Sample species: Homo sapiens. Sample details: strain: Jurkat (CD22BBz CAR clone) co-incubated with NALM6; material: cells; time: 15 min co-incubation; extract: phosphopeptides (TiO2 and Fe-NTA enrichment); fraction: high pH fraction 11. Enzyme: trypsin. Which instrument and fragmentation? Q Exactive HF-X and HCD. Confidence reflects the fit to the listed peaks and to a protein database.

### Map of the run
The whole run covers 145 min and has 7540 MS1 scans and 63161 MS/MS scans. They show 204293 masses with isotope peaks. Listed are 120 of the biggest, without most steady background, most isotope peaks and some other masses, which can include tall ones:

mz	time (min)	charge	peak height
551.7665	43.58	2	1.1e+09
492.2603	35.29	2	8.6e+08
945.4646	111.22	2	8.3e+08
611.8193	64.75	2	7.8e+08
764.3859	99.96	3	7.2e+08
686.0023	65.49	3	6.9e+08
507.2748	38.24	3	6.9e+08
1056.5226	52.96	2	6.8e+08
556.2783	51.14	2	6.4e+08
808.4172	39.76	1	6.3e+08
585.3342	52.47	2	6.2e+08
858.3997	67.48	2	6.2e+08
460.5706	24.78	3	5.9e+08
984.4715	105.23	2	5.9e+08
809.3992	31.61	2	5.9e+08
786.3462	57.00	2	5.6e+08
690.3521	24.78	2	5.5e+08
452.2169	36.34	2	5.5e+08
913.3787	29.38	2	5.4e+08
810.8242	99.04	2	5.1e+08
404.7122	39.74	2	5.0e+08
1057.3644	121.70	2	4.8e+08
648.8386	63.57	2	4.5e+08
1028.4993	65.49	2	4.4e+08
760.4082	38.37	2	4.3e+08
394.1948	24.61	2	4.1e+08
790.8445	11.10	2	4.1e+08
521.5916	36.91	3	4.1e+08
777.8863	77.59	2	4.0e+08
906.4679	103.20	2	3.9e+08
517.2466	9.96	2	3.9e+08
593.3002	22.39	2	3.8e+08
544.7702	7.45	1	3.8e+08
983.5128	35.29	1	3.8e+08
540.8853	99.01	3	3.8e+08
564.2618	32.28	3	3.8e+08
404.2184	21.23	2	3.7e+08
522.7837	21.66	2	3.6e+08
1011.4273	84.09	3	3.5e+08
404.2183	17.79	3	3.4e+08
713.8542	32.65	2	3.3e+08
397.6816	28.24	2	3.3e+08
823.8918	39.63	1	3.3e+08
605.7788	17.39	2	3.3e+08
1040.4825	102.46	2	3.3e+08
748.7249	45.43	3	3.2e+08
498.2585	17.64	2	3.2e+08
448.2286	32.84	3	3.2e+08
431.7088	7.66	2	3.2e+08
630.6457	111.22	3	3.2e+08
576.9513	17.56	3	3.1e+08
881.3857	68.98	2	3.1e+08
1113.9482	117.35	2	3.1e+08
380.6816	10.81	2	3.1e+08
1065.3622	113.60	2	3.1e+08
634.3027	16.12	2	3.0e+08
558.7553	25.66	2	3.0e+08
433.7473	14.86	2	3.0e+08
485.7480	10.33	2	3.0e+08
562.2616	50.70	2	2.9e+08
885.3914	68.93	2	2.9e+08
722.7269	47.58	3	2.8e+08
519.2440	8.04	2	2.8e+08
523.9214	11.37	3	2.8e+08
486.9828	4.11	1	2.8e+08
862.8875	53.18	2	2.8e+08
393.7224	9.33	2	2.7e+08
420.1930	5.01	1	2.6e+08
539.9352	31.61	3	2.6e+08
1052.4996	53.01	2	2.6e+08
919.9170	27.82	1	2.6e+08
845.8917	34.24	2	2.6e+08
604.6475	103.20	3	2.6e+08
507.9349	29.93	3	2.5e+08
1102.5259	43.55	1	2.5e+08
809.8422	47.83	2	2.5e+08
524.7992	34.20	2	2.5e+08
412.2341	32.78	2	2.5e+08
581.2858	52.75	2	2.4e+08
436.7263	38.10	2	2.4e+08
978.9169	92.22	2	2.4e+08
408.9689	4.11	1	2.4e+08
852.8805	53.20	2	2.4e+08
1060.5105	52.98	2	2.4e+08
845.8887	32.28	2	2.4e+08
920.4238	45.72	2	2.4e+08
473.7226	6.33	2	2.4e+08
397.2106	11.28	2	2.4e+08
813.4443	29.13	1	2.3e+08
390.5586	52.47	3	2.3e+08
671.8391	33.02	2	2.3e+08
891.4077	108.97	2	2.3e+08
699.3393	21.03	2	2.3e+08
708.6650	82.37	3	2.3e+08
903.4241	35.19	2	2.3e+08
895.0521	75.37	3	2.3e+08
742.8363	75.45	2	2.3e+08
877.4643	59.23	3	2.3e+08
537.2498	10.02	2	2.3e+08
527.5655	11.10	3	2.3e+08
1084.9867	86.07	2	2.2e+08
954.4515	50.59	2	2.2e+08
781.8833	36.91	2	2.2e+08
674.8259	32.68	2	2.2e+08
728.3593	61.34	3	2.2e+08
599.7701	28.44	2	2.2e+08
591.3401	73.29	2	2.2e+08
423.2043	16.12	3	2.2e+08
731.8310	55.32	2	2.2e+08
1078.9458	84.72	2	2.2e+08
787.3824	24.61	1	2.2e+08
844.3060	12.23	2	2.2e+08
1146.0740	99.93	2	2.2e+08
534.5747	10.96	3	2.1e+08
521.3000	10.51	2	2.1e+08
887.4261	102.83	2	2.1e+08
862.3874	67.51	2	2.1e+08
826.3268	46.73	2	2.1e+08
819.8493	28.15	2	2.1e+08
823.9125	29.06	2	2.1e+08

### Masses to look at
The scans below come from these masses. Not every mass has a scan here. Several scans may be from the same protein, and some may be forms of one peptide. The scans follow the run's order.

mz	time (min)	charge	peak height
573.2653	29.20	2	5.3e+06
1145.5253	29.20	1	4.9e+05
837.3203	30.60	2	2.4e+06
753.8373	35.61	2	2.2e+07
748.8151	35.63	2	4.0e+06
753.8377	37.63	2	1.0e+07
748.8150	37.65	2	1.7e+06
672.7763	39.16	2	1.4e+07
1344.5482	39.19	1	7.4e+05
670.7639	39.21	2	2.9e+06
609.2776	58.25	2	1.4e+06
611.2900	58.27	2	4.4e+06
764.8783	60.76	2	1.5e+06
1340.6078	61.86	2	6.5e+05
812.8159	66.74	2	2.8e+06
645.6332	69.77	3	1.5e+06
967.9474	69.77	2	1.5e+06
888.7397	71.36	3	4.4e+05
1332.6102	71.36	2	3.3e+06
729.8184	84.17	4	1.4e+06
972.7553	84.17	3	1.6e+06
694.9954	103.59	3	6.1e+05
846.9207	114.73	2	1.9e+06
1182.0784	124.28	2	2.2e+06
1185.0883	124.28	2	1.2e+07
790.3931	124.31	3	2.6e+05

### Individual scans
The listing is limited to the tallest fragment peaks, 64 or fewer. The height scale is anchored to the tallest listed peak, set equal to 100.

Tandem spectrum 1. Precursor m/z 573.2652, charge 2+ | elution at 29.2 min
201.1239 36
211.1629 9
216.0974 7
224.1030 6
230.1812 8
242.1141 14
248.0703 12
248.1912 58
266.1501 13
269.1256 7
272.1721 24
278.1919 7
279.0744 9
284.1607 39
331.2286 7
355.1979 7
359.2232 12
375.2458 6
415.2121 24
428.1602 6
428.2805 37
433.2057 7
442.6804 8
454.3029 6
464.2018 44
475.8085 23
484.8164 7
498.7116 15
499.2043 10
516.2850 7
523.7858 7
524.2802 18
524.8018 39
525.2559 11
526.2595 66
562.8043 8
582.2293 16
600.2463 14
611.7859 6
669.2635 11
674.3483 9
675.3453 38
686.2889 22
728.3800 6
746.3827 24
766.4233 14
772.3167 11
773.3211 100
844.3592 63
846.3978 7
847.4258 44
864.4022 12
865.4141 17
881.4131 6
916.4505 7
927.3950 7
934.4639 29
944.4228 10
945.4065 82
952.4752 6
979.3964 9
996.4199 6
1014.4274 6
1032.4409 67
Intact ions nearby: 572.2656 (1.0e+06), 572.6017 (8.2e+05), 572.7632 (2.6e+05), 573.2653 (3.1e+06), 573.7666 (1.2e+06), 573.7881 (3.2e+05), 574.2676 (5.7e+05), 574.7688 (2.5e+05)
Interpreted peaks:
201.1239 b2
230.1812 y2-H2O
248.0703 SC(cam) internal
248.1912 y2
279.0744 PT(ph) internal
284.1607 b3-H2O
331.2286 y3-H3PO4
355.1979 b4-H2O
428.2805 y4-H3PO4
464.2018 y8-H2O++
524.2802 prec-H3PO4++
526.2595 y4
669.2635 y5-NH3
675.3453 y6-H3PO4
686.2889 y5
746.3827 y7-H3PO4
773.3211 y6
844.3592 y7
847.4258 y8-H3PO4
927.3950 y8-H2O
934.4639 y9-H3PO4
945.4065 y8
1014.4274 y9-H2O
1032.4409 y9
Match: LSTASC(cam)PT(ph)PK(+4)
Match probability: 0.99
Competing matches: -
Source protein: Gephyrin (GPHN, Q9NQX3)

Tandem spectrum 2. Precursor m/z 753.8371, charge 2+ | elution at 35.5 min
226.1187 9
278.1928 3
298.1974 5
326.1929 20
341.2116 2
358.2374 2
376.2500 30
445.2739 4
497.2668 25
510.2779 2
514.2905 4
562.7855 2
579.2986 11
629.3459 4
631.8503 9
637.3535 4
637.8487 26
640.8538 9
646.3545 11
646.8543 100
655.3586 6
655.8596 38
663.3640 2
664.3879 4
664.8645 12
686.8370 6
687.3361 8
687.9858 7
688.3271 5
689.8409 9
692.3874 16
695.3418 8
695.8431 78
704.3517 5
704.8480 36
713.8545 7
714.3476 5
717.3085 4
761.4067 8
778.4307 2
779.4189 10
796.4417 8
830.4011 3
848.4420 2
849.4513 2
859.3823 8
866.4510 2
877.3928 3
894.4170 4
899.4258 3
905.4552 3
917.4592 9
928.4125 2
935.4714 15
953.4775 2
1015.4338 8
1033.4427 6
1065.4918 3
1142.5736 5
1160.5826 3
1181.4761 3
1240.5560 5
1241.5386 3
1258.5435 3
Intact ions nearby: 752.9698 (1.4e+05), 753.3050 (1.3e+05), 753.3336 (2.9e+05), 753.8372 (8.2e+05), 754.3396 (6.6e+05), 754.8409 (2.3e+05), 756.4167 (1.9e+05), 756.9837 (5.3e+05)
Interpreted peaks:
298.1974 a2
326.1929 b2
358.2374 y3-H2O
376.2500 y3
445.2739 y4-H3PO4
510.2779 b4
579.2986 b5-H3PO4
692.3874 b6-H3PO4
704.8480 prec-H3PO4++
717.3085 y6
779.4189 b7-H3PO4
830.4011 y7
859.3823 b7-H2O
866.4510 b8-H3PO4
877.3928 b7
899.4258 y8-H3PO4
1033.4427 b9-H3PO4
1181.4761 y10
Match: R(+6)YPSS(ph)ISSS(ph)PQK(+4)
Match probability: 0.95
Competing matches: -
Source protein: Ubiquitin-associated protein 2-like (UBAP2L, Q14157)

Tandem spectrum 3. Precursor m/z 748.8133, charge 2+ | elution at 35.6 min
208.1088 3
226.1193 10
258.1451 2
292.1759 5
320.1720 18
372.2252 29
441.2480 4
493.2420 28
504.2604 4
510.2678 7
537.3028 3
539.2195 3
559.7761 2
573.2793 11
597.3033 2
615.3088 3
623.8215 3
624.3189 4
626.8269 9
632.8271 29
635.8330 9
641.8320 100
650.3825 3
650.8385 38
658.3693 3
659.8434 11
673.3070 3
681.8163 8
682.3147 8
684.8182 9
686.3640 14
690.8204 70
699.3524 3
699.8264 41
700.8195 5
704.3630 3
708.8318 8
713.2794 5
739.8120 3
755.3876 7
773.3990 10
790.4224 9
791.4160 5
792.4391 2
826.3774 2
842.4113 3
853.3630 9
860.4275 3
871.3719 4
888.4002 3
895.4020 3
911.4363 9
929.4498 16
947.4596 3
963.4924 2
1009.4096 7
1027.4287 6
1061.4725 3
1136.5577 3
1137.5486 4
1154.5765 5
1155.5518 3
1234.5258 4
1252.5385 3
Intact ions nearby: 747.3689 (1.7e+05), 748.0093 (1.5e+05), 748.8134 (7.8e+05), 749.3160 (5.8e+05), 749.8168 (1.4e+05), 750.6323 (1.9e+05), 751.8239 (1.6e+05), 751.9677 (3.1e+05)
Interpreted peaks:
258.1451 y2-NH3
292.1759 a2
320.1720 b2
372.2252 y3
441.2480 y4-H3PO4
504.2604 b4
539.2195 y4
573.2793 b5-H3PO4
615.3088 y6-H3PO4
686.3640 b6-H3PO4
699.8264 prec-H3PO4++
713.2794 y6
739.8120 prec-H2O++
773.3990 b7-H3PO4
826.3774 y7
853.3630 b7-H2O
860.4275 b8-H3PO4
871.3719 b7
895.4020 y8-H3PO4
1027.4287 b9-H3PO4
1252.5385 b11-H3PO4
Match: RYPSS(ph)ISSS(ph)PQK
Match probability: 0.95
Competing matches: -
Source protein: Ubiquitin-associated protein 2-like (UBAP2L, Q14157)

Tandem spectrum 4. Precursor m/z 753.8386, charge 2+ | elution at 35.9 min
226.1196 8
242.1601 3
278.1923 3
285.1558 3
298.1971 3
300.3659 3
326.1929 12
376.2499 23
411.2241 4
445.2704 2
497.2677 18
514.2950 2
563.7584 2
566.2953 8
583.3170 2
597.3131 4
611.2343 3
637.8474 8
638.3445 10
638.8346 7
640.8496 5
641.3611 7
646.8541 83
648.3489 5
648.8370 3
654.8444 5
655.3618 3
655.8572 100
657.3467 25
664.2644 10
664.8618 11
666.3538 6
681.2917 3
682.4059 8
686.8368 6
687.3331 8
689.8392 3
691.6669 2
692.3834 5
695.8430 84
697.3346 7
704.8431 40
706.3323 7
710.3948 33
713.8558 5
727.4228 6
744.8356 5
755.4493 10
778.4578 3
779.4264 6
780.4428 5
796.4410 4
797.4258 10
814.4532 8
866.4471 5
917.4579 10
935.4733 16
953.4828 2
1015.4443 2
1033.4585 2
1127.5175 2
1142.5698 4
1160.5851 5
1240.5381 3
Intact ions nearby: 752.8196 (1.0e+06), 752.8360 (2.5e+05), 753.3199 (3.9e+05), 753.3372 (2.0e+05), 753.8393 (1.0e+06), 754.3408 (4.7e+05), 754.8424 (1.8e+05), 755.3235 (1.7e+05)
Interpreted peaks:
298.1971 a2
326.1929 b2
376.2499 y3
445.2704 y4-H3PO4
597.3131 b5
664.2644 y11-NH3++
692.3834 b6-H2O
704.8431 prec-H3PO4++
710.3948 b6
744.8356 prec-H2O++
797.4258 b7
866.4471 b8-H3PO4
Match: R(+6)YPSSISS(ph)S(ph)PQK(+4)
Match probability: 0.95
Competing matches: -
Source protein: Ubiquitin-associated protein 2-like (UBAP2L, Q14157)

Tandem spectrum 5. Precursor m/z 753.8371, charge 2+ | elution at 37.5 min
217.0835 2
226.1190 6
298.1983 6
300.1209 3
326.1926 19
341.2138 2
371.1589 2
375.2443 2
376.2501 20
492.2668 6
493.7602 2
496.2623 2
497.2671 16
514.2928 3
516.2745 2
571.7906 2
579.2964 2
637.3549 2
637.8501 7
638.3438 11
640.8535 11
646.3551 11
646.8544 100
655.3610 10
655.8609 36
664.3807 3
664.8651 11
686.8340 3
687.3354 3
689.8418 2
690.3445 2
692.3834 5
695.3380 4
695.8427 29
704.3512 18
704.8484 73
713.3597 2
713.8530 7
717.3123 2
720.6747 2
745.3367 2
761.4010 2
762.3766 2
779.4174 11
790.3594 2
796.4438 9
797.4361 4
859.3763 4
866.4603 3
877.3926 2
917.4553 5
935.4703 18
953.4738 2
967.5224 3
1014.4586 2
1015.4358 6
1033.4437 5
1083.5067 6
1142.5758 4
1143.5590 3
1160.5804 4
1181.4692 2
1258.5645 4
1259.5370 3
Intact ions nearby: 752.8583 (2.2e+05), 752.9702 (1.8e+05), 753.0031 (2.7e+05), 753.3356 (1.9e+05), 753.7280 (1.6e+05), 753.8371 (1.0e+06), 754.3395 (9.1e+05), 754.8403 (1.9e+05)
Same precursor as scan 2, but 2 min later. A modification may sit on another residue here, which would move the fragments between the two sites. Shared peaks include scan 2's b2, b7, y3 and y6.
Interpreted peaks:
298.1983 a2
326.1926 b2
376.2501 y3
492.2668 b4-H3PO4
579.2964 b5-H3PO4
692.3834 b6-H3PO4
704.8484 prec-H3PO4++
717.3123 y6
779.4174 b7-H3PO4
790.3594 b6
859.3763 b7-H2O
877.3926 b7
1033.4437 b9-H3PO4
1083.5067 y10-H3PO4
1258.5645 b11-H3PO4
Match: R(+6)YPS(ph)SISSS(ph)PQK(+4)
Match probability: 0.70
Competing matches: R(+6)YPSS(ph)ISSS(ph)PQK(+4) [0.25]
Source protein: Ubiquitin-associated protein 2-like (UBAP2L, Q14157)

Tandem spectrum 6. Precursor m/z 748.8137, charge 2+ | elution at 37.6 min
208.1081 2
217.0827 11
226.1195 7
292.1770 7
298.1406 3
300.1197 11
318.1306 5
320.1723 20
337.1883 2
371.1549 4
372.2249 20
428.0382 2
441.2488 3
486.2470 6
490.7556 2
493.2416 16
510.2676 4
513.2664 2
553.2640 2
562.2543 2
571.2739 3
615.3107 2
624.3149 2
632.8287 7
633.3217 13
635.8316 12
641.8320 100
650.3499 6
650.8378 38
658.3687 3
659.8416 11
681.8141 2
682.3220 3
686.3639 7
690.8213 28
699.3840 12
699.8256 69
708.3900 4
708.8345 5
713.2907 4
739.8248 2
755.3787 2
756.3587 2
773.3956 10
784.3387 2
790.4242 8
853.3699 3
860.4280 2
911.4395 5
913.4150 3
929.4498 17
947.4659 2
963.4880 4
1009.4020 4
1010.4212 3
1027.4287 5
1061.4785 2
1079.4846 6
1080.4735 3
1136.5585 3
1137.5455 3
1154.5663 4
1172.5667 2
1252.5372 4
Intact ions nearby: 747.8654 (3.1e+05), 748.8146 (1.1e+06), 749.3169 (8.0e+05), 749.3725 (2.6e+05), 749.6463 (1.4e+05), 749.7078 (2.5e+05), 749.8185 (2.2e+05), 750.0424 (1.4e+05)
Same precursor as scan 3, but 2 min later. A modification may sit on another residue here, which would move the fragments between the two sites. Recurring here: that scan's b2, y3 and y6.
Interpreted peaks:
292.1770 a2
320.1723 b2
372.2249 y3
441.2488 y4-H3PO4
486.2470 b4-H3PO4
615.3107 y6-H3PO4
686.3639 b6-H3PO4
699.8256 prec-H3PO4++
713.2907 y6
773.3956 b7-H3PO4
784.3387 b6
853.3699 b7-H2O
860.4280 b8-H3PO4
913.4150 y8
1027.4287 b9-H3PO4
1079.4846 y10-H3PO4
1252.5372 b11-H3PO4
Match: RYPS(ph)SISSS(ph)PQK
Match probability: 0.85
Competing matches: RYPSS(ph)ISSS(ph)PQK [0.10]
Source protein: Ubiquitin-associated protein 2-like (UBAP2L, Q14157)

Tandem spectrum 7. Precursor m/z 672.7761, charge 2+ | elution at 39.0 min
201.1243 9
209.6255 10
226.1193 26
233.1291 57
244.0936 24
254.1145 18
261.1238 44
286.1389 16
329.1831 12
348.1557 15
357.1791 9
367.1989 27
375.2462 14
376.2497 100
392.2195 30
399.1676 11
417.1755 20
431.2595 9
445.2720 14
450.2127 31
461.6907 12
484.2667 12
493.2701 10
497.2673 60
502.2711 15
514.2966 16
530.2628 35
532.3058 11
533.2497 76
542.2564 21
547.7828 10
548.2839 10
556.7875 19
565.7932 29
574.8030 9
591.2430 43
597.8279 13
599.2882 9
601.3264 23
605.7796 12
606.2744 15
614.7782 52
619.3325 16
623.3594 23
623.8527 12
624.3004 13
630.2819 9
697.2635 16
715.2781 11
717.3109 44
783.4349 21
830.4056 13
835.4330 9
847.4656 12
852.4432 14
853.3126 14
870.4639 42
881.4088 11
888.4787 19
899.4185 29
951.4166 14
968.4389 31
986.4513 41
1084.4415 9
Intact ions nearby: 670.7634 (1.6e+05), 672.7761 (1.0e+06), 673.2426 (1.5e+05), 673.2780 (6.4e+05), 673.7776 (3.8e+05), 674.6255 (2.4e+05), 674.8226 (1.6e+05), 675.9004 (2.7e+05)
Against scan 2, the neutral mass is about 162.12 Da lighter. Recurring here: scan 2's y3, y6 and y7. Moved by the same mass: scan 2's b4 to 348.1557 (b3 here), b7 to 715.2781 (b6 here).
Interpreted peaks:
201.1243 IS internal
226.1193 PQ internal
233.1291 a2
261.1238 b2
348.1557 b3
376.2497 y3
417.1755 b4-H3PO4
445.2720 y4-H3PO4
450.2127 y8-H3PO4++
530.2628 b5-H3PO4
532.3058 y5-H3PO4
542.2564 y10-H3PO4++
591.2430 y10++
619.3325 y6-H3PO4
630.2819 y5
697.2635 b6-H2O
715.2781 b6
717.3109 y6
830.4056 y7
899.4185 y8-H3PO4
986.4513 y9-H3PO4
1084.4415 y9
Match: YPSS(ph)ISSS(ph)PQK(+4)
Match probability: 0.95
Competing matches: -
Source protein: Ubiquitin-associated protein 2-like (UBAP2L, Q14157)

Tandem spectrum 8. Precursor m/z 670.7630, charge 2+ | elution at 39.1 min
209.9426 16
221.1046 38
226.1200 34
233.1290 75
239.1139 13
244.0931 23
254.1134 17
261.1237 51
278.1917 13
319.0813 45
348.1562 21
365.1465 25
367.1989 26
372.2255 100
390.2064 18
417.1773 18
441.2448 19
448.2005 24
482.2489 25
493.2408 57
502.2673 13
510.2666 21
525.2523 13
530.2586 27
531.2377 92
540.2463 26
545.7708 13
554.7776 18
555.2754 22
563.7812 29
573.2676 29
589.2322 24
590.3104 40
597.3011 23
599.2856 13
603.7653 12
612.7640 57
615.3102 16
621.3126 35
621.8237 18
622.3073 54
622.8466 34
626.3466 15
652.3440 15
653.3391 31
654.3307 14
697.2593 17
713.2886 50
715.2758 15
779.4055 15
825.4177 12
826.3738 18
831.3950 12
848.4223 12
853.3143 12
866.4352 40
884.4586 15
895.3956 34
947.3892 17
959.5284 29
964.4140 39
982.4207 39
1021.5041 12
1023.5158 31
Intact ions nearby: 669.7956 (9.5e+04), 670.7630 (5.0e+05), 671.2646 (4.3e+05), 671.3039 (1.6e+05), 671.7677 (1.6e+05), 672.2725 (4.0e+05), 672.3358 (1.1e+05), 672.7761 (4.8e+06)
Against scan 7, the neutral mass is about 4.03 Da lighter. The peaks in common include scan 7's b2, b3 and b6. Moved by the same mass, divided by the ion's charge: scan 7's y3 to 372.2255, y6 to 713.2886, y7 to 826.3738, y10++ to 589.2322.
Interpreted peaks:
233.1290 a2
261.1237 b2
348.1562 b3
372.2255 y3
417.1773 b4-H3PO4
441.2448 y4-H3PO4
448.2005 y8-H3PO4++
530.2586 b5-H3PO4
540.2463 y10-H3PO4++
589.2322 y10++
615.3102 y6-H3PO4
697.2593 b6-H2O
713.2886 y6
715.2758 b6
826.3738 y7
895.3956 y8-H3PO4
982.4207 y9-H3PO4
Match: YPSS(ph)ISSS(ph)PQK
Match probability: 0.95
Competing matches: -
Source protein: Ubiquitin-associated protein 2-like (UBAP2L, Q14157)

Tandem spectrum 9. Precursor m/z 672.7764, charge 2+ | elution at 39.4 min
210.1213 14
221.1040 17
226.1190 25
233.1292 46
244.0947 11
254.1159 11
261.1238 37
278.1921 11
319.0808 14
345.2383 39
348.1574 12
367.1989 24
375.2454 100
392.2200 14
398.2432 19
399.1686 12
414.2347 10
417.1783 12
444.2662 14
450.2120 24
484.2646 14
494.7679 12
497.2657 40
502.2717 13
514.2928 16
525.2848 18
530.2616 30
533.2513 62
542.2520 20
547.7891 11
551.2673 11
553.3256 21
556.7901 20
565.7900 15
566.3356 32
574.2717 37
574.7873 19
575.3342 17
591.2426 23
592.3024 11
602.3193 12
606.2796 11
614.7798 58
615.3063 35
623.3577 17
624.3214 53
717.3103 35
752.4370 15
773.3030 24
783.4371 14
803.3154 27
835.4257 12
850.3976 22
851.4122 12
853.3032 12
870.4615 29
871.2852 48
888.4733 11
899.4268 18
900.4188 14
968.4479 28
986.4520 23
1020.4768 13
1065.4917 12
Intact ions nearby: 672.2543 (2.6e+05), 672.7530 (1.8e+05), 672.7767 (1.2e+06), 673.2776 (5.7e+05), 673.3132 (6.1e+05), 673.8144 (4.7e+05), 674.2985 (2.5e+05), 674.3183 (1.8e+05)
Same precursor as scan 7 and at about the same time. The peaks in common include scan 7's b2, b3, y6 and y10++.
Interpreted peaks:
233.1292 a2
261.1238 b2
348.1574 b3
417.1783 b4-H3PO4
450.2120 y8-H3PO4++
530.2616 b5-H3PO4
542.2520 y10-H3PO4++
591.2426 y10++
717.3103 y6
899.4268 y8-H3PO4
986.4520 y9-H3PO4
Match: YPSS(ph)ISSS(ph)PQK(+4)
Match probability: 0.80
Competing matches: YPSS(ph)ISS(ph)SPQK(+4) [0.10]
Source protein: Ubiquitin-associated protein 2-like (UBAP2L, Q14157)

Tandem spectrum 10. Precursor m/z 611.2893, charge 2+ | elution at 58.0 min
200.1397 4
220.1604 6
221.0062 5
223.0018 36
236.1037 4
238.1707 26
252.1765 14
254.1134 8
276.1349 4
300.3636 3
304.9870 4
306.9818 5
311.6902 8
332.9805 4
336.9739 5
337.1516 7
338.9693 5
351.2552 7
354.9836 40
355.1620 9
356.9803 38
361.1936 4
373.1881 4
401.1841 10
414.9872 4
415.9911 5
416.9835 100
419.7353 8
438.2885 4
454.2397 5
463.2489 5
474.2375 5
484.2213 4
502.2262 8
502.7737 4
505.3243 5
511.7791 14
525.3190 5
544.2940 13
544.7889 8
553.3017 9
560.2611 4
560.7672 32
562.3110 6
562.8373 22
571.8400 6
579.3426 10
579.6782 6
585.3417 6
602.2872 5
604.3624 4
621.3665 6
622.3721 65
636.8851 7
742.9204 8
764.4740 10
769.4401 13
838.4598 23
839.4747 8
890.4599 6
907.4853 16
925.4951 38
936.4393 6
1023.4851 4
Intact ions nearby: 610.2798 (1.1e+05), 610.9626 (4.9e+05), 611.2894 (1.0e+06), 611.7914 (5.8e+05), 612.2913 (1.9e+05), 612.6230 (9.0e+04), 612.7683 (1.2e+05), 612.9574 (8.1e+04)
Interpreted peaks:
220.1604 y2-H2O
238.1707 y2
311.6902 y6++
351.2552 y3
355.1620 b4-H3PO4
419.7353 y8-H3PO4++
438.2885 y4
463.2489 y9-H3PO4++
502.2262 b5-H3PO4
511.7791 y10-H3PO4++
525.3190 y5
560.7672 y10++
602.2872 prec-H2O++
604.3624 y6-H2O
622.3721 y6
769.4401 y7
838.4598 y8-H3PO4
925.4951 y9-H3PO4
936.4393 y8
Match: TPSS(ph)FPSSLSK(+4)
Match probability: 0.99
Competing matches: -
Source protein: Interactor protein for cytohesin exchange factors 1 (IPCEF1, Q8WWN9) (or a close relative)

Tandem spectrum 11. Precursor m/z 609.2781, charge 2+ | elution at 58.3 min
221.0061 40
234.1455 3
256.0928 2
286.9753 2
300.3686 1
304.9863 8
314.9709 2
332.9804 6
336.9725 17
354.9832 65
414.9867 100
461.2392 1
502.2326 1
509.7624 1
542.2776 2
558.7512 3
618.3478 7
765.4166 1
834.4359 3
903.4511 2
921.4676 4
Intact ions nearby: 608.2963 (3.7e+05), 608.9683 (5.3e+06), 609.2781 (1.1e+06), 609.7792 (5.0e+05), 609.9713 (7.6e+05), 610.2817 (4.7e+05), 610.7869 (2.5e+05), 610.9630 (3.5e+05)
Relative to scan 10, the neutral mass is about 4.02 Da lighter. Moved by the same mass, divided by the ion's charge: scan 10's y2 to 234.1455, y6 to 618.3478, y7 to 765.4166, y10++ to 558.7512.
Interpreted peaks:
234.1455 y2
461.2392 y9-H3PO4++
502.2326 b5-H3PO4
509.7624 y10-H3PO4++
558.7512 y10++
618.3478 y6
765.4166 y7
834.4359 y8-H3PO4
921.4676 y9-H3PO4
Match: TPSS(ph)FPSSLSK
Match probability: 0.70
Competing matches: TPS(ph)SFPSSLSK [0.20]
Source protein: Interactor protein for cytohesin exchange factors 1 (IPCEF1, Q8WWN9) (or a close relative)

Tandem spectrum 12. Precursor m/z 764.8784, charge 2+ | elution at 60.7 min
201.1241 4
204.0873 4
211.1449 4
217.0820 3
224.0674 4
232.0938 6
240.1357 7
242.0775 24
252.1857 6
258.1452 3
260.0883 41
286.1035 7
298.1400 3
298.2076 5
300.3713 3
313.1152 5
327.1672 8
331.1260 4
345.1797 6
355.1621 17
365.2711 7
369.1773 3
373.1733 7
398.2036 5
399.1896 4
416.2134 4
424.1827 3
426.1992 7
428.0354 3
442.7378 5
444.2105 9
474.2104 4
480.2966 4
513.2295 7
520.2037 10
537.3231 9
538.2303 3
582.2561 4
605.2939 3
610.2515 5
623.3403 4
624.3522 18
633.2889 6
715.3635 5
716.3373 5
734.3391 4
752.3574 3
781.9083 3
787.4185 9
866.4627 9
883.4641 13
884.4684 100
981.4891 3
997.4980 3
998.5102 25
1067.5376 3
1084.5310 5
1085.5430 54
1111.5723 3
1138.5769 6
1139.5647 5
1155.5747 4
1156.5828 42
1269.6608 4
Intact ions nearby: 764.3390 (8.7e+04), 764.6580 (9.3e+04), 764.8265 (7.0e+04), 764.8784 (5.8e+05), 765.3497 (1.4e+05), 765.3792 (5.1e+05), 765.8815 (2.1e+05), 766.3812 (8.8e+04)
Interpreted peaks:
201.1241 SL internal
232.0938 a3
240.1357 GSL-H2O internal
242.0775 b3-H2O
252.1857 y2
258.1452 GSL internal
260.0883 b3
345.1797 a4
355.1621 b4-H2O
365.2711 y3
373.1733 b4
416.2134 a5
426.1992 b5-H2O
442.7378 y8++
444.2105 b5
480.2966 y4
513.2295 b6-H2O
520.2037 PYSGD internal
537.3231 y5
624.3522 y6
633.2889 PYSGDL internal
787.4185 y7
866.4627 y8-H2O
884.4684 y8
981.4891 y9-NH3
998.5102 y9
1067.5376 y10-H2O
1085.5430 y10
1138.5769 y11-H2O
1139.5647 y11-NH3
1156.5828 y11
1269.6608 y12
Match: DGSLASNPYSGDLTK(+4)
Match probability: 0.99
Competing matches: -
Source protein: Ubiquitin-associated protein 2-like (UBAP2L, Q14157)

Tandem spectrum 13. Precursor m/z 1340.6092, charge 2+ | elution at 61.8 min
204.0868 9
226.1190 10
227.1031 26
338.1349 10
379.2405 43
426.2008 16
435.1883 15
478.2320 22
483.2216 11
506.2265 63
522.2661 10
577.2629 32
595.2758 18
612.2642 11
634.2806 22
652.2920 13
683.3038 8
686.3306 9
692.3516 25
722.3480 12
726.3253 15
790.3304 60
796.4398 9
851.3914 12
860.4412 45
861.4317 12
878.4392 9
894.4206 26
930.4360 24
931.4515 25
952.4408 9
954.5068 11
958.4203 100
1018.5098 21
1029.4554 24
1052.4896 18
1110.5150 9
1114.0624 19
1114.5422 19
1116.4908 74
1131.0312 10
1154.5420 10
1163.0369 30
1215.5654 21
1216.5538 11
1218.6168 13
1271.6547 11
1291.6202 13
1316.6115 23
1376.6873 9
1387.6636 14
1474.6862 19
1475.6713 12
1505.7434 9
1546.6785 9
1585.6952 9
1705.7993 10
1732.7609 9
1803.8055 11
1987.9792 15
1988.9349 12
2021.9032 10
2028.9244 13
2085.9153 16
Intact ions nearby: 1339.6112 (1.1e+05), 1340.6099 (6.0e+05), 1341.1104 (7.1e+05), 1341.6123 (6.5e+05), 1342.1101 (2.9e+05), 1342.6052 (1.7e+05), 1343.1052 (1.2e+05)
Interpreted peaks:
226.1190 PQ internal
227.1031 b2
338.1349 b3-H2O
379.2405 y3
426.2008 PQAE internal
435.1883 b4-H2O
506.2265 b5-H2O
522.2661 PAAGPQ internal
577.2629 b6-H2O
595.2758 b6
634.2806 b7-H2O
652.2920 b7
692.3516 y6-H3PO4
790.3304 y6
860.4412 y8-H3PO4
894.4206 y8-CH4SO
930.4360 b10-H2O
958.4203 y8
1018.5098 y10-H3PO4
1029.4554 y9
1052.4896 y10-CH4SO
1114.0624 y23-H3PO4++
1116.4908 y10
1131.0312 y23-CH4SO++
1154.5420 y23-NH3++
1163.0369 y23++
1215.5654 y11
1218.6168 y12-H3PO4
1291.6202 prec-H3PO4++
1316.6115 y12
1376.6873 y14-H3PO4
1387.6636 y13
1474.6862 y14
1505.7434 y15-H3PO4
1585.6952 y15-H2O
1705.7993 y17-H3PO4
1732.7609 y16
1803.8055 y17
1987.9792 y20-H3PO4
2028.9244 y19
2085.9153 y20
Match: EPEPAAGPQAEESATVSAPAPM(ox)S(ph)PTR(+6)
Match probability: 0.99
Competing matches: -
Source protein: Sodium channel modifier 1 (SCNM1, Q9BWG6)

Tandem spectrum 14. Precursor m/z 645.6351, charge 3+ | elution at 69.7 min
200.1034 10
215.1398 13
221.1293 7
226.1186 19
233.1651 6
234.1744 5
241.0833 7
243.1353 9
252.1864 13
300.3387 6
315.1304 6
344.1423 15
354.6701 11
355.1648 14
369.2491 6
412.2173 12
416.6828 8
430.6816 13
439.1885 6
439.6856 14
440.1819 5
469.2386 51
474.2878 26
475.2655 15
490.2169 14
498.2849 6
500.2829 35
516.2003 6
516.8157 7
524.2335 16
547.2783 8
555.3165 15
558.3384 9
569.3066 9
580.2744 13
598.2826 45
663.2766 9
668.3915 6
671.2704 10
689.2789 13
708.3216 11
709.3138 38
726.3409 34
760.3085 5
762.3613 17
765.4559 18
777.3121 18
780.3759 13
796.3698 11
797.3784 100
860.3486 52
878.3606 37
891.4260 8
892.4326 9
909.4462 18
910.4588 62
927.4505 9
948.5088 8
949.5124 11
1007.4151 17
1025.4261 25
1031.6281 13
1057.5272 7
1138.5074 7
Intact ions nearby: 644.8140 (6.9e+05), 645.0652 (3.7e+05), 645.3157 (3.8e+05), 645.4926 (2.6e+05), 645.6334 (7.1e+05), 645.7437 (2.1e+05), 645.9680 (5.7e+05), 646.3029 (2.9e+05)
Interpreted peaks:
200.1034 AQ internal
226.1186 y4-H2O++
234.1744 b2
252.1864 y2
315.1304 QEG internal
354.6701 y6-H2O++
355.1648 y6-NH3++
412.2173 y3
430.6816 b7-H2O++
439.6856 b7++
469.2386 y4
516.2003 b4
580.2744 y5-H2O
598.2826 y5
663.2766 b5
708.3216 y6-H2O
709.3138 y6-NH3
726.3409 y6
777.3121 b6
780.3759 b7-H3PO4
797.3784 y7
860.3486 b7-H2O
878.3606 b7
910.4588 y8
927.4505 b8-H3PO4
1007.4151 b8-H2O
1025.4261 b8
1057.5272 y9
1138.5074 b9
Match: K(+4)TS(ph)DFNTFLAQEGC(cam)TK(+4)
Match probability: 0.75
Competing matches: K(+4)T(ph)SDFNTFLAQEGC(cam)TK(+4) [0.25]
Source protein: Cysteine and histidine-rich domain-containing protein 1 (CHORDC1, Q9UHD1)

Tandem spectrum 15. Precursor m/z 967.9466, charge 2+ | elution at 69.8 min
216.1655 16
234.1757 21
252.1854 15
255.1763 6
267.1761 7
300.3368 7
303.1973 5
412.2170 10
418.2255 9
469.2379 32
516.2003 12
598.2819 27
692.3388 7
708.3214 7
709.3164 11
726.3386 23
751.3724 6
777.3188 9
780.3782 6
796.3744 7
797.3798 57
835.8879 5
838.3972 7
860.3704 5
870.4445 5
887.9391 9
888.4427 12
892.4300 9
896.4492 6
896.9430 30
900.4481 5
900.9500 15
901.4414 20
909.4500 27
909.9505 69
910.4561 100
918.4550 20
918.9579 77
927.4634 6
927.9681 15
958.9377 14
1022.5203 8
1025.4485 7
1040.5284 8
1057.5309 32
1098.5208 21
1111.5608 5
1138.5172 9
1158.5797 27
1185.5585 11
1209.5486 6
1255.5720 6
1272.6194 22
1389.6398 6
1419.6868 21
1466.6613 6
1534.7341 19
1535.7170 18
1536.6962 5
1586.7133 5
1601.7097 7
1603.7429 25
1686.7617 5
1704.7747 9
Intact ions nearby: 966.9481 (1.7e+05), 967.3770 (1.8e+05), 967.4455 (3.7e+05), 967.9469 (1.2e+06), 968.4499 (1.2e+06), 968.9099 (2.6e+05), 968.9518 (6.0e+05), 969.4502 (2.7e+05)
Interpreted peaks:
216.1655 b2-H2O
234.1757 b2
252.1854 y2
303.1973 b3-H3PO4
412.2170 y3
418.2255 b4-H3PO4
469.2379 y4
516.2003 b4
598.2819 y5
708.3214 y6-H2O
709.3164 y6-NH3
726.3386 y6
777.3188 b6
780.3782 b7-H3PO4
797.3798 y7
910.4561 y8
918.9579 prec-H3PO4++
927.4634 b8-H3PO4
958.9377 prec-H2O++
1040.5284 b9-H3PO4
1057.5309 y9
1111.5608 b10-H3PO4
1138.5172 b9
1158.5797 y10
1209.5486 b10
1272.6194 y11
1419.6868 y12
1466.6613 b12
1534.7341 y13
1603.7429 y14-H3PO4
1686.7617 b15-H3PO4
1704.7747 y15-H3PO4
Match: K(+4)TS(ph)DFNTFLAQEGC(cam)TK(+4)
Match probability: 0.80
Competing matches: K(+4)T(ph)SDFNTFLAQEGC(cam)TK(+4) [0.20]
Source protein: Cysteine and histidine-rich domain-containing protein 1 (CHORDC1, Q9UHD1)

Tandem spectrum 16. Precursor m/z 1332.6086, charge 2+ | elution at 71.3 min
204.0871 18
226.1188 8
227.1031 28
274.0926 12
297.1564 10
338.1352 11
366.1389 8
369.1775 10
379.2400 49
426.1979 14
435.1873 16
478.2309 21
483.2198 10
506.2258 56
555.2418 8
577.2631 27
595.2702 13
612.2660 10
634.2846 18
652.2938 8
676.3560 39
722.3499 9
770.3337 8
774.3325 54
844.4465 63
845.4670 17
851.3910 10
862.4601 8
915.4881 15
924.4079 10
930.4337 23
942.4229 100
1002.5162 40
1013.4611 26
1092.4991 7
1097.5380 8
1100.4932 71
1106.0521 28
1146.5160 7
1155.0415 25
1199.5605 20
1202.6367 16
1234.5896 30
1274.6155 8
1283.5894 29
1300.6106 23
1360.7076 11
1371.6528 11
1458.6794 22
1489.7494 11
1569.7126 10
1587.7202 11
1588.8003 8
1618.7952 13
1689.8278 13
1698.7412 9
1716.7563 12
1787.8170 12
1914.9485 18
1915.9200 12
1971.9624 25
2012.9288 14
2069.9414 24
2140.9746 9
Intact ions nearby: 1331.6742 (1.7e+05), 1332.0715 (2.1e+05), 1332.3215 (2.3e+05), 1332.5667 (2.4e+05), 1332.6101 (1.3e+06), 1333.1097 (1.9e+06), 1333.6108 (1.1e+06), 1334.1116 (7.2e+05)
Compared with scan 13, this peptide measures about 16.00 Da lighter. The peaks in common include scan 13's b2, b6, b7 and y3. Moved by the same mass: scan 13's y6 to 774.3325, y8 to 942.4229, y9 to 1013.4611, y10 to 1100.4932, y11 to 1199.5605.
Interpreted peaks:
226.1188 PQ internal
227.1031 b2
297.1564 PQA internal
338.1352 b3-H2O
369.1775 EPAA internal
379.2400 y3
426.1979 PQAE internal
435.1873 b4-H2O
506.2258 b5-H2O
555.2418 PQAEE internal
577.2631 b6-H2O
595.2702 b6
634.2846 b7-H2O
652.2938 b7
676.3560 y6-H3PO4
774.3325 y6
844.4465 y8-H3PO4
915.4881 y9-H3PO4
924.4079 y8-H2O
930.4337 b10-H2O
942.4229 y8
1002.5162 y10-H3PO4
1013.4611 y9
1100.4932 y10
1106.0521 y23-H3PO4++
1146.5160 y23-NH3++
1155.0415 y23++
1199.5605 y11
1202.6367 y12-H3PO4
1300.6106 y12
1360.7076 y14-H3PO4
1371.6528 y13
1458.6794 y14
1489.7494 y15-H3PO4
1569.7126 y15-H2O
1587.7202 y15
1618.7952 y16-H3PO4
1689.8278 y17-H3PO4
1698.7412 y16-H2O
1716.7563 y16
1787.8170 y17
1914.9485 y19-H3PO4
1971.9624 y20-H3PO4
2012.9288 y19
2069.9414 y20
2140.9746 y21
Match: EPEPAAGPQAEESATVSAPAPMS(ph)PTR(+6)
Match probability: 0.99
Competing matches: -
Source protein: Sodium channel modifier 1 (SCNM1, Q9BWG6)

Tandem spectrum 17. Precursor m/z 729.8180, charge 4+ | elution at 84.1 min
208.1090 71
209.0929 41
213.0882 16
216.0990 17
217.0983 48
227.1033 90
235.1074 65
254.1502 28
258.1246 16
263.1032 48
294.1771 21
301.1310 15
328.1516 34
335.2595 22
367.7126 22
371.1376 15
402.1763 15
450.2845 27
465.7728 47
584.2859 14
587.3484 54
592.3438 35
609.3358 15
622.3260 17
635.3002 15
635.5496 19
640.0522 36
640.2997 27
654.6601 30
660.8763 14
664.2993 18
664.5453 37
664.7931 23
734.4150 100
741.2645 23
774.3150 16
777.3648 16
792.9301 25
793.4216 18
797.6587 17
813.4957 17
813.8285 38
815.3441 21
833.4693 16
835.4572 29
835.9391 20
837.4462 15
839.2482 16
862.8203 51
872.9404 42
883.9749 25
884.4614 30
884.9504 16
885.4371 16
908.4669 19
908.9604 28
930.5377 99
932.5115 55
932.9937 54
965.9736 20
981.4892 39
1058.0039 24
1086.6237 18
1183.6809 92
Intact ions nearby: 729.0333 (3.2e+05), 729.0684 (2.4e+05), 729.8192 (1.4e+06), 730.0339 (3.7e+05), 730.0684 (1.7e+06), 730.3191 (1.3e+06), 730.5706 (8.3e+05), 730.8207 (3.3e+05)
Interpreted peaks:
209.0929 PE-H2O internal
213.0882 DP internal
216.0990 TN internal
227.1033 PE internal
235.1074 a2
254.1502 PGV internal
263.1032 b2
294.1771 y5++
301.1310 YH internal
328.1516 PET internal
335.2595 y3
367.7126 y6++
402.1763 TYH internal
450.2845 y4
465.7728 y8++
587.3484 y5
592.3438 y11++
660.8763 y12++
664.2993 y23++++
664.5453 y23++++ iso1
664.7931 y23++++ iso2
734.4150 y6
792.9301 y14++
872.9404 y15++
908.4669 y16++
908.9604 y16++ iso1
930.5377 y8
965.9736 y17++
1058.0039 y19-H3PO4++
1086.6237 y10
1183.6809 y11
Match: FDPETNS(ph)DDAC(cam)TYHPGVPVFHDALK(+4)
Match probability: 0.80
Competing matches: FDPET(ph)NSDDAC(cam)TYHPGVPVFHDALK(+4) [0.15]
Source protein: Cysteine and histidine-rich domain-containing protein 1 (CHORDC1, Q9UHD1)

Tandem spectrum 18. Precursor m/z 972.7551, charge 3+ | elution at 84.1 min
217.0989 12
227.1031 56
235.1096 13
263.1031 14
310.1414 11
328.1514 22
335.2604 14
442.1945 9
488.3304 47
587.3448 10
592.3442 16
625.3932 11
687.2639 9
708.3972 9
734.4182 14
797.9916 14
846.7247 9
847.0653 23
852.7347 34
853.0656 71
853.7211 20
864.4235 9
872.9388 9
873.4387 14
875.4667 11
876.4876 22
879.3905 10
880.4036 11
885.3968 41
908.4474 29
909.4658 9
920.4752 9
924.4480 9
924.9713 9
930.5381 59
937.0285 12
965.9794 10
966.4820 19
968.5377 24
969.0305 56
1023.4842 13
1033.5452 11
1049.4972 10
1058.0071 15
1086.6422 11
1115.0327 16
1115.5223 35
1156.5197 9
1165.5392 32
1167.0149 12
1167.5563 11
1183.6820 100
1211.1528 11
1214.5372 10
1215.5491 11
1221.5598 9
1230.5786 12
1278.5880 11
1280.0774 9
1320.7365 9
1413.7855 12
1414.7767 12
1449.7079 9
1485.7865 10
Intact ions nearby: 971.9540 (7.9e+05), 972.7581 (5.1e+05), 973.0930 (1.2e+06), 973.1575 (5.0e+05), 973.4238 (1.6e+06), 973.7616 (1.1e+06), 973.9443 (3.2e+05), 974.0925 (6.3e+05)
Interpreted peaks:
235.1096 a2
263.1031 b2
310.1414 PET-H2O internal
328.1514 PET internal
335.2604 y3
442.1945 PETN internal
587.3448 y5
592.3442 y11++
687.2639 b6-NH3
734.4182 y6
864.4235 y15-NH3++
872.9388 y15++
873.4387 y15++ iso1
885.3968 y23+++
930.5381 y8
965.9794 y17++
966.4820 y17++ iso1
1023.4842 y18++
1058.0071 y19-H3PO4++
1086.6422 y10
1115.0327 y20-H3PO4++
1165.5392 y21-H3PO4++
1183.6820 y11
1214.5372 y21++
1278.5880 y23-H3PO4++
1320.7365 y12
Match: FDPETNS(ph)DDAC(cam)TYHPGVPVFHDALK(+4)
Match probability: 0.98
Competing matches: -
Source protein: Cysteine and histidine-rich domain-containing protein 1 (CHORDC1, Q9UHD1)

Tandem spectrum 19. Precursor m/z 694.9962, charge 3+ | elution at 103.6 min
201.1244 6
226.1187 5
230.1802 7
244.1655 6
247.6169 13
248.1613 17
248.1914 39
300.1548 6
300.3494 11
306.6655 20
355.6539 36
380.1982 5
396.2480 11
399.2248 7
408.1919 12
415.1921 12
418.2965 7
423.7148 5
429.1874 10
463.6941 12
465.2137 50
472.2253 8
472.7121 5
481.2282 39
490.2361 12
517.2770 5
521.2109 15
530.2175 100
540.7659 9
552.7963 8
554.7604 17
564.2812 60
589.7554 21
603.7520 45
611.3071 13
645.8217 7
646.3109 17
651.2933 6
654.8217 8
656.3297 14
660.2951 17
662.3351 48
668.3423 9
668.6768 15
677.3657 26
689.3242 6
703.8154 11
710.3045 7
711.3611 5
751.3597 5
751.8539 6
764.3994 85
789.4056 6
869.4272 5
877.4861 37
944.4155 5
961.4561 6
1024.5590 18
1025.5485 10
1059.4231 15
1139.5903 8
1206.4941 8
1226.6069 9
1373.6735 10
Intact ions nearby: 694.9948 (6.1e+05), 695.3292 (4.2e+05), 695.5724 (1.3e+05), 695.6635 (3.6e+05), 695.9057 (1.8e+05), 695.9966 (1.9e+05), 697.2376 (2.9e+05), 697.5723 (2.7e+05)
Interpreted peaks:
201.1244 LS internal
247.6169 b3++
248.1613 y2
306.6655 b5-H3PO4++
355.6539 b5++
380.1982 b6-H3PO4++
396.2480 b3-H3PO4
408.1919 y3
423.7148 b7-H3PO4++
429.1874 b6++
463.6941 b7-H2O++
465.2137 y4
472.7121 b7++
481.2282 b8-H3PO4++
521.2109 b8-H2O++
530.2175 b8++
554.7604 b9-H3PO4++
564.2812 y5
603.7520 b9++
611.3071 b10-H3PO4++
651.2933 b10-H2O++
654.8217 b11-H3PO4++
660.2951 b10++
662.3351 prec-H3PO4+++
677.3657 y6
689.3242 prec-NH3+++
703.8154 b11++
710.3045 b5
711.3611 b12-H3PO4++
751.3597 b12-H2O++
764.3994 y7
789.4056 b14-H3PO4++
869.4272 b15-H3PO4++
877.4861 y8
944.4155 b7
961.4561 b8-H3PO4
1024.5590 y9
1059.4231 b8
1139.5903 y10
1206.4941 b9
1226.6069 y11
1373.6735 y12
Match: RRT(ph)TDFSDFLSIVGC(cam)TK
Match probability: 0.80
Competing matches: RRTT(ph)DFSDFLSIVGC(cam)TK [0.15]
Source protein: Cysteine and histidine-rich domain-containing protein 1 (CHORDC1, Q9UHD1)

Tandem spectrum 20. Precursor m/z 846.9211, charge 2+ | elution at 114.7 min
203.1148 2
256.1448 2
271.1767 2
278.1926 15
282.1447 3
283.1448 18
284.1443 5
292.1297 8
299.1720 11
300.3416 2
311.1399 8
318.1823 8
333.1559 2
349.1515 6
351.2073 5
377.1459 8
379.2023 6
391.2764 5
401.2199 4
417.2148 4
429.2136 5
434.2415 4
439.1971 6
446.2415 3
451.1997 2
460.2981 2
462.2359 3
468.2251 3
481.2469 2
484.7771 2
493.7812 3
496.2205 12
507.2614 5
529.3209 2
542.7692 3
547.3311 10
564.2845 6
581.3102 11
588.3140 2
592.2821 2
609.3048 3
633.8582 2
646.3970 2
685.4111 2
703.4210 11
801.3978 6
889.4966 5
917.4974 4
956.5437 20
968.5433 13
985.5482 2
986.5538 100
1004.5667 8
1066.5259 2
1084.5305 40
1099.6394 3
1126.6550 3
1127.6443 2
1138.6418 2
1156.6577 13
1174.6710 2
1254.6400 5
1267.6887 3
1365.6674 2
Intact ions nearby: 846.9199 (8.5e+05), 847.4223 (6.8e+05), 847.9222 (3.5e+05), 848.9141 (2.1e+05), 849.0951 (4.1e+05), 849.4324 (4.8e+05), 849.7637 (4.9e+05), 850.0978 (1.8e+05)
Interpreted peaks:
278.1926 y2
283.1448 a2
292.1297 YQ internal
299.1720 QGL internal
311.1399 b2
349.1515 YQG internal
391.2764 y3
439.1971 b3
460.2981 y4-H3PO4
462.2359 YQGL internal
468.2251 a4
493.7812 y9-H3PO4++
496.2205 b4
542.7692 y9++
547.3311 y5-H3PO4
581.3102 a5
592.2821 b5-NH3
609.3048 b5
646.3970 y6-H3PO4
703.4210 y7-H3PO4
801.3978 y7
889.4966 y8-H3PO4
986.5538 y9-H3PO4
1066.5259 y9-H2O
1084.5305 y9
1099.6394 y10-H3PO4
1156.6577 y11-H3PO4
1254.6400 y11
1365.6674 y12-NH3
Match: FYQGLPWGVSS(ph)LPR(+6)
Match probability: 0.85
Competing matches: FYQGLPWGVS(ph)SLPR(+6) [0.15]
Source protein: APC membrane recruitment protein 1 (AMER1, Q5JTC6)

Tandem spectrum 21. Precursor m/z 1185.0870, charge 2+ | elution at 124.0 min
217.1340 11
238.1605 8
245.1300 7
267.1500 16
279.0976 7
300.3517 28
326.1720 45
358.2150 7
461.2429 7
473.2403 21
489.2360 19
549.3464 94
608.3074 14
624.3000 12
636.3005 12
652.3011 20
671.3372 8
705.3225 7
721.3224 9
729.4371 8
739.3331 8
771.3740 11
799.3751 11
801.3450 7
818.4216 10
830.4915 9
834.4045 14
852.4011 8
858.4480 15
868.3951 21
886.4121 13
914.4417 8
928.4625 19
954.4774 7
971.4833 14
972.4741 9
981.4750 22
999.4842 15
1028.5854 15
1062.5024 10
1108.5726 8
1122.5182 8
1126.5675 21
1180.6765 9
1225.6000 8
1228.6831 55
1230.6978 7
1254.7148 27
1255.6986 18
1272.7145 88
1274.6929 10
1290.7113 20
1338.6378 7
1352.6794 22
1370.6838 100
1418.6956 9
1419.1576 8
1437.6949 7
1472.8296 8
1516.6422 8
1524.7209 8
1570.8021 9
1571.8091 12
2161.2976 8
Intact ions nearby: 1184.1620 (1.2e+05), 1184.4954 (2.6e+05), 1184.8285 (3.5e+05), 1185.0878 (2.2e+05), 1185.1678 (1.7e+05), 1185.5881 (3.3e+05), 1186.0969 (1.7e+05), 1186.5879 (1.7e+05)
Interpreted peaks:
217.1340 a2
238.1605 y2
245.1300 b2
279.0976 DY internal
326.1720 PLD internal
358.2150 b3
461.2429 YSIP internal
473.2403 b4
489.2360 PLDY internal
549.3464 y5
608.3074 a5
636.3005 b5
652.3011 PLDYY internal
739.3331 PLDYYS internal
771.3740 a6
799.3751 b6
830.4915 y8-H3PO4
868.3951 b7-H2O
886.4121 b7
928.4625 y8
981.4750 b8-H2O
999.4842 b8
1028.5854 y10-H3PO4
1126.5675 y10
1225.6000 b10-H2O
1272.7145 y12-H3PO4
1352.6794 y12-H2O
1370.6838 y12
1472.8296 y14-H3PO4
1570.8021 y14
1571.8091 y14 iso1
Match: FPLDYYSIPFPTPTT(ph)PLTGR(+6)
Match probability: 0.85
Competing matches: FPLDYYSIPFPTPT(ph)TPLTGR(+6) [0.10]
Source protein: Ubiquitin-associated protein 2-like (UBAP2L, Q14157)

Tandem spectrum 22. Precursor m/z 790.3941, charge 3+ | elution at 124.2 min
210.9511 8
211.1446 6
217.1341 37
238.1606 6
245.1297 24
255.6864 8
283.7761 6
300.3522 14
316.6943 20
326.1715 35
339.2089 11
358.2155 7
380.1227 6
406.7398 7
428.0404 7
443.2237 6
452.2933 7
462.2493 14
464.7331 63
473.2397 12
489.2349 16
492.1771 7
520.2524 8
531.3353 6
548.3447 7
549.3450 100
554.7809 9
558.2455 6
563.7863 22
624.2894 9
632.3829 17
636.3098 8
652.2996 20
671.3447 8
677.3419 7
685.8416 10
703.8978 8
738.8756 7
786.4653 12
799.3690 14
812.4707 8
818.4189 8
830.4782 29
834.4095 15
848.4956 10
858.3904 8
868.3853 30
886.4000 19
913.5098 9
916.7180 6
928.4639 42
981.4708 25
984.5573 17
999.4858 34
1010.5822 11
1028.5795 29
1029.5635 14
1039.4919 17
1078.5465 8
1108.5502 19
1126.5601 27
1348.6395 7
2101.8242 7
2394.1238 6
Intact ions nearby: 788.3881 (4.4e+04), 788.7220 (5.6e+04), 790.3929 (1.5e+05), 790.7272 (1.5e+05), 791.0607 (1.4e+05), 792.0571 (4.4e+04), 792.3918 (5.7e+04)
The same neutral mass as scan 21, in a different charge state and at about the same time. Shared peaks include scan 21's b5, b6, b7, b8, y2, y5, y8 and y10.
Interpreted peaks:
211.1446 PL internal
217.1341 a2
238.1606 y2
245.1297 b2
316.6943 y6-H3PO4++
326.1715 PLD internal
339.2089 y3
358.2155 b3
380.1227 PTT(ph) internal
452.2933 y4
464.7331 y8++
473.2397 b4
489.2349 PLDY internal
531.3353 y5-H2O
549.3450 y5
554.7809 y10-H2O++
563.7863 y10++
632.3829 y6-H3PO4
636.3098 b5
652.2996 PLDYY internal
677.3419 y12-NH3++
685.8416 y12++
799.3690 b6
830.4782 y8-H3PO4
868.3853 b7-H2O
886.4000 b7
928.4639 y8
981.4708 b8-H2O
999.4858 b8
1028.5795 y10-H3PO4
1108.5502 y10-H2O
1126.5601 y10
Match: FPLDYYSIPFPTPTT(ph)PLTGR(+6)
Match probability: 0.99
Competing matches: -
Source protein: Ubiquitin-associated protein 2-like (UBAP2L, Q14157)

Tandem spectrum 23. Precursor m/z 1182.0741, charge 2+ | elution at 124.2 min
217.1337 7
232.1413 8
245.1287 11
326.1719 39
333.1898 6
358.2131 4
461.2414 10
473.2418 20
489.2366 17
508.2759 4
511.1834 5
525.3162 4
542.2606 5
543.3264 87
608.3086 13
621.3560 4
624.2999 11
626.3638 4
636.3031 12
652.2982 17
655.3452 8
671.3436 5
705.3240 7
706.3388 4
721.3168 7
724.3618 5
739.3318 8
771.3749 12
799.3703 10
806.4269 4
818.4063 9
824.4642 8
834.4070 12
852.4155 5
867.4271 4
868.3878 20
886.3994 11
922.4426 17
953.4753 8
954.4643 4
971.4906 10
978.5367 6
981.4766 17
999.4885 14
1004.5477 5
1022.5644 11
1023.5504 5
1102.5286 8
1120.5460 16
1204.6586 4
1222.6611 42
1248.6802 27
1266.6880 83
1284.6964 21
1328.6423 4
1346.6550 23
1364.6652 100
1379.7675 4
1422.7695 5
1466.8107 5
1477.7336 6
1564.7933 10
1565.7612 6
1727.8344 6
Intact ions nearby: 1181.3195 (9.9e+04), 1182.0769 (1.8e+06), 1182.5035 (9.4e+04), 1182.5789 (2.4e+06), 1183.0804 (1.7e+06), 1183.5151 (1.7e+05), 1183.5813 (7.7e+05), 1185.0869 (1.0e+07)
Against scan 21, this peptide measures about 6.03 Da lighter. Recurring here: that scan's b2, b3, b4, b5, b6, b7 and b8. Shifted by that mass: scan 21's y2 to 232.1413, y5 to 543.3264, y8 to 922.4426, y10 to 1120.5460, y12 to 1364.6652.
Interpreted peaks:
217.1337 a2
232.1413 y2
245.1287 b2
326.1719 PLD internal
333.1898 y3
358.2131 b3
461.2414 YSIP internal
473.2418 b4
489.2366 PLDY internal
525.3162 y5-H2O
543.3264 y5
608.3086 a5
626.3638 y6-H3PO4
636.3031 b5
652.2982 PLDYY internal
706.3388 y6-H2O
739.3318 PLDYYS internal
771.3749 a6
799.3703 b6
824.4642 y8-H3PO4
868.3878 b7-H2O
886.3994 b7
922.4426 y8
971.4906 a8
981.4766 b8-H2O
999.4885 b8
1022.5644 y10-H3PO4
1102.5286 y10-H2O
1120.5460 y10
1266.6880 y12-H3PO4
1346.6550 y12-H2O
1364.6652 y12
1379.7675 y13-H3PO4
1466.8107 y14-H3PO4
1477.7336 y13
1564.7933 y14
1727.8344 y15
Match: FPLDYYSIPFPTPTT(ph)PLTGR
Match probability: 0.98
Competing matches: -
Source protein: Ubiquitin-associated protein 2-like (UBAP2L, Q14157)

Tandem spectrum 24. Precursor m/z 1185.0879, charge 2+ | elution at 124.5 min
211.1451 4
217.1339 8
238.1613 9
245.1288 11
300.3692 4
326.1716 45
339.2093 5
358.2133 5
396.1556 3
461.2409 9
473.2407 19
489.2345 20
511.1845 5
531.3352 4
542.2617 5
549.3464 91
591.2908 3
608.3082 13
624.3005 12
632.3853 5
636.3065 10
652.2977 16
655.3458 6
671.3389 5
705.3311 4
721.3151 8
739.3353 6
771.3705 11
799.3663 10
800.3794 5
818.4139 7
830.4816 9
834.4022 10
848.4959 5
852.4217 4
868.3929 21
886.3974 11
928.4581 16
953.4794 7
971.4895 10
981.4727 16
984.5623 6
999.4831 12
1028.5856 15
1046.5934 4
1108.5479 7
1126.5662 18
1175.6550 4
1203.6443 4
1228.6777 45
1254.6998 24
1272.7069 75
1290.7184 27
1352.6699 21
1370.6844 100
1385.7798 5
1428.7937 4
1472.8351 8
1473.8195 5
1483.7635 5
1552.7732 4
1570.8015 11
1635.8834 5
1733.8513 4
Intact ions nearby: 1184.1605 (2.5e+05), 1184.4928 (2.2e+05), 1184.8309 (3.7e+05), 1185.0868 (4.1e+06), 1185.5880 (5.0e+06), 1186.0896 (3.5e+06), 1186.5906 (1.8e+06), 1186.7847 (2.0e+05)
Same neutral mass as scan 22, at another charge and at about the same time. Recurring here: that scan's b6, b7, b8, y2, y3, y5, y8 and y10.
Interpreted peaks:
211.1451 PL internal
217.1339 a2
238.1613 y2
245.1288 b2
326.1716 PLD internal
339.2093 y3
358.2133 b3
461.2409 YSIP internal
473.2407 b4
489.2345 PLDY internal
531.3352 y5-H2O
549.3464 y5
608.3082 a5
632.3853 y6-H3PO4
636.3065 b5
652.2977 PLDYY internal
739.3353 PLDYYS internal
771.3705 a6
799.3663 b6
830.4816 y8-H3PO4
868.3929 b7-H2O
886.3974 b7
928.4581 y8
971.4895 a8
981.4727 b8-H2O
999.4831 b8
1028.5856 y10-H3PO4
1108.5479 y10-H2O
1126.5662 y10
1175.6550 y11-H3PO4
1272.7069 y12-H3PO4
1352.6699 y12-H2O
1370.6844 y12
1385.7798 y13-H3PO4
1472.8351 y14-H3PO4
1483.7635 y13
1570.8015 y14
1635.8834 y15-H3PO4
1733.8513 y15
Match: FPLDYYSIPFPTPTT(ph)PLTGR(+6)
Match probability: 0.95
Competing matches: -
Source protein: Ubiquitin-associated protein 2-like (UBAP2L, Q14157)

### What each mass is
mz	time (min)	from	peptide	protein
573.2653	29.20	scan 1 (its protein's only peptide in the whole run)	LSTASC(cam)PT(ph)PK(+4)	GPHN (rests on one peptide)
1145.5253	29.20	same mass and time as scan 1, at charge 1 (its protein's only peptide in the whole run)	LSTASC(cam)PT(ph)PK(+4)	GPHN (rests on one peptide)
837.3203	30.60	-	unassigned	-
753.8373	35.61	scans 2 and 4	R(+6)YPSSISS(ph)S(ph)PQK(+4)	UBAP2L
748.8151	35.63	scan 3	RYPSS(ph)ISSS(ph)PQK	UBAP2L
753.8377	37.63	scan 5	R(+6)YPS(ph)SISSS(ph)PQK(+4) (site uncertain)	UBAP2L
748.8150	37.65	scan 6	RYPS(ph)SISSS(ph)PQK (site uncertain)	UBAP2L
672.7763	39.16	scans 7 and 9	YPSS(ph)ISSS(ph)PQK(+4)	UBAP2L
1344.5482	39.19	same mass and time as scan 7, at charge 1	YPSS(ph)ISSS(ph)PQK(+4)	UBAP2L
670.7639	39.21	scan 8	YPSS(ph)ISSS(ph)PQK	UBAP2L
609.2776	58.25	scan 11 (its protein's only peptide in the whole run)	TPSS(ph)FPSSLSK (site uncertain)	IPCEF1 (or a close relative) (rests on one peptide)
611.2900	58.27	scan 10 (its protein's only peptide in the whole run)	TPSS(ph)FPSSLSK(+4)	IPCEF1 (or a close relative) (rests on one peptide)
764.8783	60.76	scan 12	DGSLASNPYSGDLTK(+4)	UBAP2L
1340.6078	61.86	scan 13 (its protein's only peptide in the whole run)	EPEPAAGPQAEESATVSAPAPM(ox)S(ph)PTR(+6)	SCNM1 (rests on one peptide)
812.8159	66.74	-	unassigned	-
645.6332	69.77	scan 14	K(+4)TS(ph)DFNTFLAQEGC(cam)TK(+4) (site uncertain)	CHORDC1
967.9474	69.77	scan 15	K(+4)TS(ph)DFNTFLAQEGC(cam)TK(+4) (site uncertain)	CHORDC1
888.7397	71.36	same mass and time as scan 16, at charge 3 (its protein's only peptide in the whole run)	EPEPAAGPQAEESATVSAPAPMS(ph)PTR(+6)	SCNM1 (rests on one peptide)
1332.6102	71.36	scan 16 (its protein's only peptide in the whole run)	EPEPAAGPQAEESATVSAPAPMS(ph)PTR(+6)	SCNM1 (rests on one peptide)
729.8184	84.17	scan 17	FDPETNS(ph)DDAC(cam)TYHPGVPVFHDALK(+4) (site uncertain)	CHORDC1
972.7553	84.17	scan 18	FDPETNS(ph)DDAC(cam)TYHPGVPVFHDALK(+4)	CHORDC1
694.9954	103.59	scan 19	RRT(ph)TDFSDFLSIVGC(cam)TK (site uncertain)	CHORDC1
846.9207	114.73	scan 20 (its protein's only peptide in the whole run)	FYQGLPWGVSS(ph)LPR(+6) (site uncertain)	AMER1 (rests on one peptide)
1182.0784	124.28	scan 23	FPLDYYSIPFPTPTT(ph)PLTGR	UBAP2L
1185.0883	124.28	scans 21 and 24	FPLDYYSIPFPTPTT(ph)PLTGR(+6)	UBAP2L
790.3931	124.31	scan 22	FPLDYYSIPFPTPTT(ph)PLTGR(+6)	UBAP2L

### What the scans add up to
- Scans 2, 3, 4, 5, 6, 7, 8, 9, 12, 21, 22, 23 and 24: 4 peptides of Ubiquitin-associated protein 2-like (UBAP2L, Q14157). These scans cover residues 601-612 and 830-864 of its 1087 residues.
- Scans 14, 15, 17, 18 and 19: 3 peptides of Cysteine and histidine-rich domain-containing protein 1 (CHORDC1, Q9UHD1). These scans cover residues 14-38, 45-61 and 198-213 of its 332 residues.